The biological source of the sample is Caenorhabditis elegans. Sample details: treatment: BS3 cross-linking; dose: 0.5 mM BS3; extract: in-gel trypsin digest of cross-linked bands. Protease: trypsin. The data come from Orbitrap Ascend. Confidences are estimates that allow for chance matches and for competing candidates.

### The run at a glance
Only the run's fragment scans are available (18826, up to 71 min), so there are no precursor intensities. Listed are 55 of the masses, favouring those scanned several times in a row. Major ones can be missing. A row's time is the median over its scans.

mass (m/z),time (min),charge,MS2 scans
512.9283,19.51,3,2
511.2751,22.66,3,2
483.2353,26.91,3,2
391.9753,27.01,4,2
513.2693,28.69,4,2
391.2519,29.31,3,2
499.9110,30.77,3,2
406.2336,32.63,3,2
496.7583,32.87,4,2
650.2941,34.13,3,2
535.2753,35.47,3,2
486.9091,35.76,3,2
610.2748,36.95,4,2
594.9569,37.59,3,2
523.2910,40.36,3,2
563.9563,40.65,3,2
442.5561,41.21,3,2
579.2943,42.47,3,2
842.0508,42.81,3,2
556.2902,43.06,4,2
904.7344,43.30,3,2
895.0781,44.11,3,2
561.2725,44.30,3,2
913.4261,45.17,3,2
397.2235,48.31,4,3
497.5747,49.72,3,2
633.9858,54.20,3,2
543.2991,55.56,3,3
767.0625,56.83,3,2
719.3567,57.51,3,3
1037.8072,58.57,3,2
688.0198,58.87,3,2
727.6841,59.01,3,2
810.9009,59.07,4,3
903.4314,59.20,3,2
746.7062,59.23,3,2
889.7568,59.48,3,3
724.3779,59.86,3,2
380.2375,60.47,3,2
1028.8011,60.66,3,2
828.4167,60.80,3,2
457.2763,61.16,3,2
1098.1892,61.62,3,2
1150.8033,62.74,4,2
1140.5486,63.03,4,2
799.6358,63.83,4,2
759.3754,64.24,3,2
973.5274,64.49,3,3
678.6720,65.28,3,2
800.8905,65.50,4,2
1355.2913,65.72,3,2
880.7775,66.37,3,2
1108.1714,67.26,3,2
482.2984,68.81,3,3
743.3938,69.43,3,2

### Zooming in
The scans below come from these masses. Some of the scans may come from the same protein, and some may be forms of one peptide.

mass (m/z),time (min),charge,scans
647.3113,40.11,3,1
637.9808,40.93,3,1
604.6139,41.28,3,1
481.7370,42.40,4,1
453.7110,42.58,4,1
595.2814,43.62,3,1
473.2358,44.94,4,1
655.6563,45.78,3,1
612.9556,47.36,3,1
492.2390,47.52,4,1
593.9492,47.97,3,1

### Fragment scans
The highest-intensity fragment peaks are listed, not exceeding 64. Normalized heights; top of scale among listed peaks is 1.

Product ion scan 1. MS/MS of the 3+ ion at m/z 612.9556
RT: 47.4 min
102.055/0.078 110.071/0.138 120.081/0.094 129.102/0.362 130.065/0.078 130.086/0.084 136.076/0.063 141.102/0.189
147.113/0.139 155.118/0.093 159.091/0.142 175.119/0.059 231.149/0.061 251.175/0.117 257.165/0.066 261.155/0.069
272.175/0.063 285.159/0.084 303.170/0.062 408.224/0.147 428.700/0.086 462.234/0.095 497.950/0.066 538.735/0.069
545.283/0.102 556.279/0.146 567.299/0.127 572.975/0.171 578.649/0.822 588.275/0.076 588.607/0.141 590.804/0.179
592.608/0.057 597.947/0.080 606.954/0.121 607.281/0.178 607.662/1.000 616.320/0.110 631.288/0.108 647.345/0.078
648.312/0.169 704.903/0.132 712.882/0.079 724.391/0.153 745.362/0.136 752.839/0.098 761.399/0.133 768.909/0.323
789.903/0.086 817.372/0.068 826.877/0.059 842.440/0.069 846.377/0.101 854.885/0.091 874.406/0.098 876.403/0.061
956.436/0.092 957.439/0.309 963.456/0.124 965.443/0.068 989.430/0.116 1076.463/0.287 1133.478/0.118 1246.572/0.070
Peaks accounted for: 102.06 [imm E], 110.07 [imm H], 120.08 [imm F], 129.10 [y1-H2O], 130.09 [y1-NH3], 147.11 [y1], 159.09 [imm W], 261.16 [y2], 408.22 [y3], 428.70 [y7-H2O++], 462.23 [b3], 538.74 [y9++], 545.28 [y4], 606.95 [precursor-H2O+++], 607.28 [precursor-NH3+++], 616.32 [y5], 631.29 [b4-NH3], 648.31 [b4], 745.36 [y6], 761.40 [b5], 846.38 [y13-NH3++], 854.89 [y13++], 874.41 [y7], 963.46 [b7], 989.43 [y8], 1076.46 [y9]
What it could be:
* KFE[Carbamidomethyl]WLSDEEAHFNK (confidence 45%)
* K[Carbamidomethyl]FEWLSDEEAHFNK (confidence 10%)
* [Carbamidomethyl]-KFEWLSDEEAHFNK (confidence 10%)

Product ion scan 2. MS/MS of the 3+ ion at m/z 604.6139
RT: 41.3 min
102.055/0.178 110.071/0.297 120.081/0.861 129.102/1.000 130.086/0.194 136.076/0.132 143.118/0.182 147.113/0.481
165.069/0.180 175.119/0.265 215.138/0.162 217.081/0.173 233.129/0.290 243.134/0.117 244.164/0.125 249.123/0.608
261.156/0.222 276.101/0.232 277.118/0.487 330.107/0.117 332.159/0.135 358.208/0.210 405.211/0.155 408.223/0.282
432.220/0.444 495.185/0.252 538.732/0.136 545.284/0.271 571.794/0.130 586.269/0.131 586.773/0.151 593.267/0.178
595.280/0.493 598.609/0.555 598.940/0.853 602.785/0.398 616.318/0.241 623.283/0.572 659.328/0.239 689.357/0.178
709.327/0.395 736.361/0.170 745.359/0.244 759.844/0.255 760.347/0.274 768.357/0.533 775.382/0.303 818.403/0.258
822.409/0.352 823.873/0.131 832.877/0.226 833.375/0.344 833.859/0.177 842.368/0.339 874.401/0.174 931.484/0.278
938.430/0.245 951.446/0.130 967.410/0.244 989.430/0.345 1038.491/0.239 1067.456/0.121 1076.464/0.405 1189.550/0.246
Peaks accounted for: 102.06 [imm E], 110.07 [imm H], 120.08 [imm F], 129.10 [y1-H2O], 130.09 [y1-NH3], 147.11 [y1], 249.12 [int. FE-CO], 261.16 [y2], 277.12 [int. FE], 332.16 [int. W[Dioxidation]L], 405.21 [b3], 408.22 [y3], 495.19 [int. FEW[Dioxidation]], 538.73 [y9++], 545.28 [y4], 586.27 [y10-H2O++], 586.77 [y10-NH3++], 595.28 [y10++], 598.61 [precursor-H2O+++], 598.94 [precursor-NH3+++], 616.32 [y5], 623.28 [b4], 736.36 [b5], 745.36 [y6], 833.38 [b13++], 833.86 [y13-NH3++], 842.37 [y13++], 874.40 [y7], 938.43 [b7], 989.43 [y8], 1067.46 [b8], 1076.46 [y9], 1189.55 [y10]
What it could be:
* KFEW[Dioxidation]LSDEEAHFNK (confidence 90%)

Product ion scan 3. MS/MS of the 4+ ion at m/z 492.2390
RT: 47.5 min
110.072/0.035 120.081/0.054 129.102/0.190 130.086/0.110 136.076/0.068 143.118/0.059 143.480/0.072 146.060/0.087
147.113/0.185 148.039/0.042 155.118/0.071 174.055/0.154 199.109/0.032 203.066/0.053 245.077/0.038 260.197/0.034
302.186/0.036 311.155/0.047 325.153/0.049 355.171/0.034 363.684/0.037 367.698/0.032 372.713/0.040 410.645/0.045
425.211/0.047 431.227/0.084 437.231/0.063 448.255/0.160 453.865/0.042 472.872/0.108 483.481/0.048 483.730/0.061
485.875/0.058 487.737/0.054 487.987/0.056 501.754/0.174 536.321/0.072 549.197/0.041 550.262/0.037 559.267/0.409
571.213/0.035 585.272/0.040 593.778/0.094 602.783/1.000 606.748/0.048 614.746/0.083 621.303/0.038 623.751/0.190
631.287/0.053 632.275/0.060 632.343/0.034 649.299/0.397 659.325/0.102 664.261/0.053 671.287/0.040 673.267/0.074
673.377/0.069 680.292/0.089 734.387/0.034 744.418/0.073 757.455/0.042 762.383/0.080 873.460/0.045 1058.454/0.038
Peaks accounted for: 110.07 [imm H], 120.08 [imm F], 129.10 [y1-H2O], 130.09 [y1-NH3], 147.11 [y1], 203.07 [int. SD], 245.08 [int. DE], 325.15 [b4++], 372.71 [y6++], 425.21 [b6++], 437.23 [y7++], 487.74 [precursor-H2O++++], 487.99 [precursor-NH3++++], 501.75 [y8++], 536.32 [y4], 550.26 [y9-H2O++], 559.27 [y9++], 593.78 [y10-H2O++], 602.78 [y10++], 621.30 [a4], 631.29 [b4-H2O], 632.28 [b4-NH3], 649.30 [b4], 659.33 [y11++], 673.38 [y5], 734.39 [a5], 744.42 [y6], 762.38 [b5], 873.46 [y7]
What it could be:
* K[Carboxymethyl]FEWLSDEEAHFNKK (confidence 60%)

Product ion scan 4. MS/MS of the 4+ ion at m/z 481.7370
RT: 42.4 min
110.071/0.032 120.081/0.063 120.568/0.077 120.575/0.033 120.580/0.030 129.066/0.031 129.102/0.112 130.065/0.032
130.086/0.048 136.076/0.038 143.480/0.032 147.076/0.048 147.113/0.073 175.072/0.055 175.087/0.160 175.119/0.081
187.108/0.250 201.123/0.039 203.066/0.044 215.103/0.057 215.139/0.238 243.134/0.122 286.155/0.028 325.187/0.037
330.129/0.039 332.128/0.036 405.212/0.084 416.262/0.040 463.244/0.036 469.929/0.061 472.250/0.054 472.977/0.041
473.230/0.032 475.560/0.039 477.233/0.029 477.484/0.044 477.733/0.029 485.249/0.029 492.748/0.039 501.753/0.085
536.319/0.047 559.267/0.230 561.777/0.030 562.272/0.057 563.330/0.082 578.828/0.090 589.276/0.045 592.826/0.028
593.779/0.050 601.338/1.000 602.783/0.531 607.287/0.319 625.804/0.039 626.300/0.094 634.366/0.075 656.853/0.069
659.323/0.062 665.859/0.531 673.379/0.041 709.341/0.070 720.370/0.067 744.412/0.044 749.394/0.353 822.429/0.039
Peaks accounted for: 110.07 [imm H], 120.08 [imm F], 129.10 [y1-H2O], 130.09 [y1-NH3], 147.11 [y1], 330.13 [int. EEA], 405.21 [b3], 477.23 [precursor-H2O++++], 477.48 [precursor-NH3++++], 477.73 [precursor-NH3++++ isotope], 492.75 [y8-H2O++], 501.75 [y8++], 536.32 [y4], 559.27 [y9++], 589.28 [b4-H2O], 593.78 [y10-H2O++], 602.78 [y10++], 607.29 [b4], 659.32 [y11++], 673.38 [y5], 720.37 [b5], 744.41 [y6]
What it could be:
* KFEW[Oxidation]LSDEEAHFNKK (confidence 85%)

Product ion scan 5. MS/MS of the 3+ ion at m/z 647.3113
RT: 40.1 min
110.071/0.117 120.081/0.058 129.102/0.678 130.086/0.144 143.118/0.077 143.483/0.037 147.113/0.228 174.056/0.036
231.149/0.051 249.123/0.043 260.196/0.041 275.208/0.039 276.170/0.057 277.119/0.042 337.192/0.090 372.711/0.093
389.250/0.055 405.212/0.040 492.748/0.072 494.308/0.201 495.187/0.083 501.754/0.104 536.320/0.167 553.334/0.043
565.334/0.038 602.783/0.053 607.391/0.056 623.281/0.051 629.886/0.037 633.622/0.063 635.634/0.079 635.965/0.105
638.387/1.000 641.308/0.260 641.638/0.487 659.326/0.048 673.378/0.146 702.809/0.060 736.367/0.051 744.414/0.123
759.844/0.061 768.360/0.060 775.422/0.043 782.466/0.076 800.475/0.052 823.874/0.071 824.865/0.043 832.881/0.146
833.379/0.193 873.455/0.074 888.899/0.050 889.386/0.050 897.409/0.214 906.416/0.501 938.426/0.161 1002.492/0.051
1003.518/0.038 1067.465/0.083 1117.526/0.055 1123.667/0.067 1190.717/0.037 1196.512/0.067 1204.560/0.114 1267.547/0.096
Relative to scan 2, this peptide measures about 128.09 Da heavier. Recurring here: scan 2's b3, b4, b5, b7, b8 and y1. Shifted by that mass, divided by the ion's charge: that scan's b13++ to 897.41 (b14++ here), y2 to 389.25 (y3 here), y3 to 536.32 (y4 here), y4 to 673.38 (y5 here), y5 to 744.41 (y6 here).
Peaks accounted for: 110.07 [imm H], 120.08 [imm F], 129.10 [y1-H2O], 130.09 [y1-NH3], 147.11 [y1], 249.12 [int. FE-CO], 275.21 [y2], 276.17 [b2], 277.12 [int. FE], 337.19 [y5++], 372.71 [y6++], 389.25 [y3], 405.21 [b3], 492.75 [y8-H2O++], 495.19 [int. FEW[Dioxidation]], 501.75 [y8++], 536.32 [y4], 602.78 [y10++], 623.28 [b4], 641.31 [precursor-H2O+++], 641.64 [precursor-NH3+++], 659.33 [y11++], 673.38 [y5], 702.81 [b11++], 736.37 [b5], 744.41 [y6], 759.84 [y12-NH3++], 768.36 [y12++], 823.87 [y13-H2O++], 832.88 [y13++], 833.38 [y13++ isotope], 873.46 [y7], 888.90 [b14-NH3++], 897.41 [b14++], 906.42 [y14++], 938.43 [b7], 1002.49 [y8], 1067.47 [b8], 1117.53 [y9], 1196.51 [b9], 1204.56 [y10], 1267.55 [b10]
What it could be:
* KFEW[Dioxidation]LSDEEAHFNKK (confidence 90%)

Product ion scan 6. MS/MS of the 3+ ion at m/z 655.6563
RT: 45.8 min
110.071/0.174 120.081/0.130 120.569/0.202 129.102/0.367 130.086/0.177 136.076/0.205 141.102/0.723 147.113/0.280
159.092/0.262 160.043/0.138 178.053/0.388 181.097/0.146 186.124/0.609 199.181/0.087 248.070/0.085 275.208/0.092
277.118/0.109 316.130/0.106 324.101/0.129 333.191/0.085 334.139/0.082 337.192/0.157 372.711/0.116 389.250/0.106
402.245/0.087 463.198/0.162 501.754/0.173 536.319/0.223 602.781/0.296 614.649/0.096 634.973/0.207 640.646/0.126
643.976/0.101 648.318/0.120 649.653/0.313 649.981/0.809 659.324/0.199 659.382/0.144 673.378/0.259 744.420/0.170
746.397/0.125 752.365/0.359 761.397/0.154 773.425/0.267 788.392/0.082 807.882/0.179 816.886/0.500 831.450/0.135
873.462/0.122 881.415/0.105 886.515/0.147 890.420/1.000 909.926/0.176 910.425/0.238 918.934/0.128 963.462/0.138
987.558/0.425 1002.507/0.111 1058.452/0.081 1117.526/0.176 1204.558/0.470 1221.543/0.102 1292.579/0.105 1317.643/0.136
Compared with scan 5, this peptide measures about 25.04 Da heavier. The peaks in common include scan 5's y6++, y7, y8, y8++, y9, y10, y10++ and y11++. Shifted by that mass: scan 5's b4 to 648.32, b5 to 761.40, b7 to 963.46, b9 to 1221.54, b10 to 1292.58.
Peaks accounted for: 110.07 [imm H], 120.08 [imm F], 129.10 [y1-H2O], 130.09 [y1-NH3], 147.11 [y1], 159.09 [imm W], 275.21 [y2], 277.12 [int. FE], 316.13 [int. EW], 333.19 [b2], 337.19 [y5++], 372.71 [y6++], 389.25 [y3], 463.20 [int. FEW], 501.75 [y8++], 536.32 [y4], 602.78 [y10++], 648.32 [b4], 649.65 [precursor-H2O+++], 649.98 [precursor-NH3+++], 659.32 [y11++], 673.38 [y5], 744.42 [y6], 752.37 [y12++], 761.40 [b5], 807.88 [y13-H2O++], 816.89 [y13++], 873.46 [y7], 881.42 [y14-H2O++], 890.42 [y14++], 909.93 [b14++], 910.43 [b14++ isotope], 963.46 [b7], 1002.51 [y8], 1117.53 [y9], 1204.56 [y10], 1221.54 [b9], 1292.58 [b10], 1317.64 [y11]
What it could be:
* K[Carbamidomethyl]FEWLSDEEAHFNKK (confidence 80%)
* [Carbamidomethyl]-KFEWLSDEEAHFNKK (confidence 10%)

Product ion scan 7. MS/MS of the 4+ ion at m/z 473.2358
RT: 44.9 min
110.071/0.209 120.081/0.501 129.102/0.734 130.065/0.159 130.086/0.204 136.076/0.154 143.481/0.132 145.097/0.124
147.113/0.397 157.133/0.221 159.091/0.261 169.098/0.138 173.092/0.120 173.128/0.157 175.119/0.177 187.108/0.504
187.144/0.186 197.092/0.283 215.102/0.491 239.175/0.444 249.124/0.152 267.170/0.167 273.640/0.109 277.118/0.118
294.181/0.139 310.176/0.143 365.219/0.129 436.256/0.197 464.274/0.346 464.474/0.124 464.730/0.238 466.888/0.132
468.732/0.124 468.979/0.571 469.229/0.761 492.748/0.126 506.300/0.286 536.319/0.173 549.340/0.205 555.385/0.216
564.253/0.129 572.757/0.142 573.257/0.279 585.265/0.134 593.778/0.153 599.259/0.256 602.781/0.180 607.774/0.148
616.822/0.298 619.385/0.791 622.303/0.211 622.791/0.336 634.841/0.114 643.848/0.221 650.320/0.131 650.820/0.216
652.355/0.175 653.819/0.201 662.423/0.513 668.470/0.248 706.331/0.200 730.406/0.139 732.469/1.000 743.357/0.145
Peaks accounted for: 110.07 [imm H], 120.08 [imm F], 129.10 [y1-H2O], 130.09 [y1-NH3], 147.11 [y1], 159.09 [imm W], 468.73 [precursor-H2O++++], 468.98 [precursor-NH3++++], 469.23 [precursor-NH3++++ isotope], 492.75 [y8++], 536.32 [y4], 585.27 [y10-NH3++], 593.78 [y10++], 650.32 [y11++], 743.36 [y12++]
What it could be:
* KFEWLSDE[Dehydrated]EAHFNKK (confidence 15%)
* KFEWLSDEE[Dehydrated]AHFNKK (confidence 15%)

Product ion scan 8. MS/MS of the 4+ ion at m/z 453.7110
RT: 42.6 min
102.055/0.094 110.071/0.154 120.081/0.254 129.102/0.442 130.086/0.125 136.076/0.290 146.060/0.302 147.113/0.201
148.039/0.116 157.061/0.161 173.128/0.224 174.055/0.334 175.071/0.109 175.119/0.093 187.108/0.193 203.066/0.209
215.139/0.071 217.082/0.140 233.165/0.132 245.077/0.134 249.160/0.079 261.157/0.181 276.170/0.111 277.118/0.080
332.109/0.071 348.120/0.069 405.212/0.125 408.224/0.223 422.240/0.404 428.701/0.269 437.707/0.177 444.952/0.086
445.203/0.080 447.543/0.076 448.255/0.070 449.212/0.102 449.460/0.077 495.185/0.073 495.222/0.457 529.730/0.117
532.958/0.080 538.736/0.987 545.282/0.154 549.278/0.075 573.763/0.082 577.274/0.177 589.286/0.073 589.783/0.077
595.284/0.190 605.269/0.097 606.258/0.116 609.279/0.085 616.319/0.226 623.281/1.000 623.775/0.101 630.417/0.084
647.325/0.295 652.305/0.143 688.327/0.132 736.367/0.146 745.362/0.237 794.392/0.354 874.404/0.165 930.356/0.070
Same neutral mass as scan 2, in a different charge state. Shared peaks include scan 2's y2, y3, y4, y5, y6, y7, y9++ and y10++.
Peaks accounted for: 102.06 [imm E], 110.07 [imm H], 120.08 [imm F], 129.10 [y1-H2O], 130.09 [y1-NH3], 147.11 [y1], 175.07 [int. SD-CO], 203.07 [int. SD], 217.08 [int. DE-CO], 245.08 [int. DE], 261.16 [y2], 276.17 [b2], 277.12 [int. FE], 332.11 [int. SDE], 348.12 [int. EW[Dioxidation]], 405.21 [b3], 408.22 [y3], 428.70 [y7-H2O++], 437.71 [y7++], 449.21 [precursor-H2O++++], 449.46 [precursor-NH3++++], 495.19 [int. FEW[Dioxidation]], 495.22 [y8++], 529.73 [y9-H2O++], 538.74 [y9++], 545.28 [y4], 595.28 [y10++], 605.27 [b4-H2O], 606.26 [b4-NH3], 616.32 [y5], 623.28 [b4], 736.37 [b5], 745.36 [y6], 874.40 [y7]
What it could be:
* KFEW[Dioxidation]LSDEEAHFNK (confidence 90%)

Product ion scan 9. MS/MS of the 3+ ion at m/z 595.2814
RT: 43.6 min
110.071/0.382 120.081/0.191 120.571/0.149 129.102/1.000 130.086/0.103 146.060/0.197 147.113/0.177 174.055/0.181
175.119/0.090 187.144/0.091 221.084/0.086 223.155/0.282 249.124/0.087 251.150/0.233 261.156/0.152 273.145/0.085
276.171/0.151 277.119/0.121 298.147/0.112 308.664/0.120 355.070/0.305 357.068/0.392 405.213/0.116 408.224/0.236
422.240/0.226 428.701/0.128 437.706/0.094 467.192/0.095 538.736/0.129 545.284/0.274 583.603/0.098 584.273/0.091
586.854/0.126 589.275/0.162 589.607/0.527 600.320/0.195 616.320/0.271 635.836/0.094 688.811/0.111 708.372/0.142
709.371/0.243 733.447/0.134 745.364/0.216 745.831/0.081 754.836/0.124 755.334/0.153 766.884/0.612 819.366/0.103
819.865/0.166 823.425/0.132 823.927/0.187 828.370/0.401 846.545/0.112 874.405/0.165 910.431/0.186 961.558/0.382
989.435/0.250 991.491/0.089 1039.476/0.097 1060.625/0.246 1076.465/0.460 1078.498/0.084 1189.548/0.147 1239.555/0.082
Compared with scan 8, the neutral mass is about 27.99 Da lighter. Shared peaks include that scan's y2, y3, y4, y5, y6, y7, y7++ and y9++. Shifted by that mass: that scan's b5 to 708.37.
Peaks accounted for: 110.07 [imm H], 120.08 [imm F], 129.10 [y1-H2O], 130.09 [y1-NH3], 147.11 [y1], 249.12 [int. FE-CO], 261.16 [y2], 273.15 [y4++], 276.17 [b2], 277.12 [int. FE], 298.15 [b4++], 308.66 [y5++], 405.21 [b3], 408.22 [y3], 428.70 [y7-H2O++], 437.71 [y7++], 467.19 [int. FEW[Trp->Kynurenin]], 538.74 [y9++], 545.28 [y4], 589.28 [precursor-H2O+++], 589.61 [precursor-NH3+++], 616.32 [y5], 688.81 [b11++], 708.37 [b5], 745.36 [y6], 745.83 [y12-H2O++], 754.84 [y12++], 755.33 [y12++ isotope], 819.37 [b13++], 819.87 [y13-NH3++], 828.37 [y13++], 874.41 [y7], 910.43 [b7], 989.44 [y8], 1039.48 [b8], 1076.47 [y9], 1189.55 [y10], 1239.56 [b10]
What it could be:
* KFEW[Trp->Kynurenin]LSDEEAHFNK (confidence 90%)

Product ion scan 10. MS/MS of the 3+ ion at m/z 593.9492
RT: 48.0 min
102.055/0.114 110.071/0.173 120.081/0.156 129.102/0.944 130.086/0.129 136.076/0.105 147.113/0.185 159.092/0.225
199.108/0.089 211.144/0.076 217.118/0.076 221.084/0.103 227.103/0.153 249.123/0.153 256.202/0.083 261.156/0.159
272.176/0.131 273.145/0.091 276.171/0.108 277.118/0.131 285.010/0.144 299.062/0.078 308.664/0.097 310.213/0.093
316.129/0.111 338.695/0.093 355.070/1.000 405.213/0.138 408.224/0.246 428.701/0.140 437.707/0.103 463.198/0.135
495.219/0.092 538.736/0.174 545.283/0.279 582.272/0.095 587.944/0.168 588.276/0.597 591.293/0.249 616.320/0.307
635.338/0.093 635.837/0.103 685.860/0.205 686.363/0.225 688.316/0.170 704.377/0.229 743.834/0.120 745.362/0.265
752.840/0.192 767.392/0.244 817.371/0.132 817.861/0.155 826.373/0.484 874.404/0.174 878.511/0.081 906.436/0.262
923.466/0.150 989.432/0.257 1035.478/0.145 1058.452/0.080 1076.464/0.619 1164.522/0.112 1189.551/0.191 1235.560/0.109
Against scan 9, this peptide measures about 4.00 Da lighter. The peaks in common include scan 9's y5++, y6, y7, y7++, y8, y9, y9++ and y10. Shifted by that mass, divided by the ion's charge: scan 9's b5 to 704.38, b7 to 906.44, b8 to 1035.48, b10 to 1235.56, b13++ to 817.37.
Peaks accounted for: 102.06 [imm E], 110.07 [imm H], 120.08 [imm F], 129.10 [y1-H2O], 130.09 [y1-NH3], 147.11 [y1], 159.09 [imm W], 249.12 [int. FE-CO], 261.16 [y2], 273.15 [y4++], 276.17 [b2], 277.12 [int. FE], 308.66 [y5++], 316.13 [int. EW], 405.21 [b3], 408.22 [y3], 428.70 [y7-H2O++], 437.71 [y7++], 463.20 [int. FEW], 495.22 [y8++], 538.74 [y9++], 545.28 [y4], 587.94 [precursor-H2O+++], 588.28 [precursor-NH3+++], 591.29 [b4], 616.32 [y5], 686.36 [b5-H2O], 688.32 [y11++], 704.38 [b5], 743.83 [y12-H2O++], 745.36 [y6], 752.84 [y12++], 817.37 [b13++], 817.86 [y13-NH3++], 826.37 [y13++], 874.40 [y7], 906.44 [b7], 989.43 [y8], 1035.48 [b8], 1058.45 [y9-H2O], 1076.46 [y9], 1164.52 [b9], 1189.55 [y10], 1235.56 [b10]
What it could be:
* KFEWLSDEEAHFNK (confidence 99%)

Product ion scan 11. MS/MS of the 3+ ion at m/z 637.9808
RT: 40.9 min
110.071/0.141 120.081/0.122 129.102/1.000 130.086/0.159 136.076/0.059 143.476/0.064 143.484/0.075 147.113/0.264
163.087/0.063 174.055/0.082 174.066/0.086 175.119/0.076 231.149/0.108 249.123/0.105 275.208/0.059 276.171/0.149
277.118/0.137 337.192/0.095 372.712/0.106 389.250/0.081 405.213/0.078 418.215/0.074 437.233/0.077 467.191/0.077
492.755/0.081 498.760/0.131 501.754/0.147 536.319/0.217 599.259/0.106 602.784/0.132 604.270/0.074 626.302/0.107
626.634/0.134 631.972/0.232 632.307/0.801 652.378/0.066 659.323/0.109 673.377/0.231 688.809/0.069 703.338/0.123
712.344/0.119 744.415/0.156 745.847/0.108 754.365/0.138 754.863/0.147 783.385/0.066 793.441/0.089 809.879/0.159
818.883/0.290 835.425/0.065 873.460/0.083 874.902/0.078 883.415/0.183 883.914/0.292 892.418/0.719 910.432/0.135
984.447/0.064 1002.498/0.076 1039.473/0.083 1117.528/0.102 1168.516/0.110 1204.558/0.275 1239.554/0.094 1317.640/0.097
Relative to scan 9, this peptide measures about 128.10 Da heavier. Recurring here: scan 9's b2, b3, b7, b8, b10, b11++ and y1. Shifted by that mass, divided by the ion's charge: that scan's b13++ to 883.42 (b14++ here), y2 to 389.25 (y3 here), y3 to 536.32 (y4 here), y4 to 673.38 (y5 here), y4++ to 337.19 (y5++ here).
Peaks accounted for: 110.07 [imm H], 120.08 [imm F], 129.10 [y1-H2O], 130.09 [y1-NH3], 147.11 [y1], 249.12 [int. FE-CO], 275.21 [y2], 276.17 [b2], 277.12 [int. FE], 337.19 [y5++], 372.71 [y6++], 389.25 [y3], 405.21 [b3], 437.23 [y7++], 467.19 [int. FEW[Trp->Kynurenin]], 501.75 [y8++], 536.32 [y4], 602.78 [y10++], 631.97 [precursor-H2O+++], 632.31 [precursor-NH3+++], 659.32 [y11++], 673.38 [y5], 688.81 [b11++], 744.42 [y6], 745.85 [y12-NH3++], 754.37 [y12++], 754.86 [y12++ isotope], 809.88 [y13-H2O++], 818.88 [y13++], 873.46 [y7], 874.90 [b14-NH3++], 883.42 [b14++], 883.91 [b14++ isotope], 892.42 [y14++], 910.43 [b7], 1002.50 [y8], 1039.47 [b8], 1117.53 [y9], 1168.52 [b9], 1204.56 [y10], 1239.55 [b10], 1317.64 [y11]
What it could be:
* KFEW[Trp->Kynurenin]LSDEEAHFNKK (confidence 90%)

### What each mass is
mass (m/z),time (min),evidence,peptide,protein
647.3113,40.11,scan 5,KFEW[Dioxidation]LSDEEAHFNKK,mix-1
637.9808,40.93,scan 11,KFEW[Trp->Kynurenin]LSDEEAHFNKK,mix-1
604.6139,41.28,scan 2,KFEW[Dioxidation]LSDEEAHFNK,mix-1
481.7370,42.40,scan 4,KFEW[Oxidation]LSDEEAHFNKK,mix-1
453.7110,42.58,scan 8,KFEW[Dioxidation]LSDEEAHFNK,mix-1
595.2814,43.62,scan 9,KFEW[Trp->Kynurenin]LSDEEAHFNK,mix-1
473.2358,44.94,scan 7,KFEWLSDE[Dehydrated]EAHFNKK (only a guess),"mix-1, if the peptide is right"
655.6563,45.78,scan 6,K[Carbamidomethyl]FEWLSDEEAHFNKK (site uncertain),mix-1
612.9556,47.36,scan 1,KFE[Carbamidomethyl]WLSDEEAHFNK (only a guess),"mix-1, if the peptide is right"
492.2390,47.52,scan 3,K[Carboxymethyl]FEWLSDEEAHFNKK (uncertain),"mix-1, if the peptide is right"
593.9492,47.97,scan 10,KFEWLSDEEAHFNK,mix-1

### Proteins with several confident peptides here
- Scans 2, 4, 5, 6, 8, 9, 10 and 11: 2 peptides of Mitotic chromosome and X-chromosome-associated protein mix-1 (mix-1, Q09591). These scans cover residues 952-966 of its 1244 residues. Scans 1, 3 and 7 may belong here too.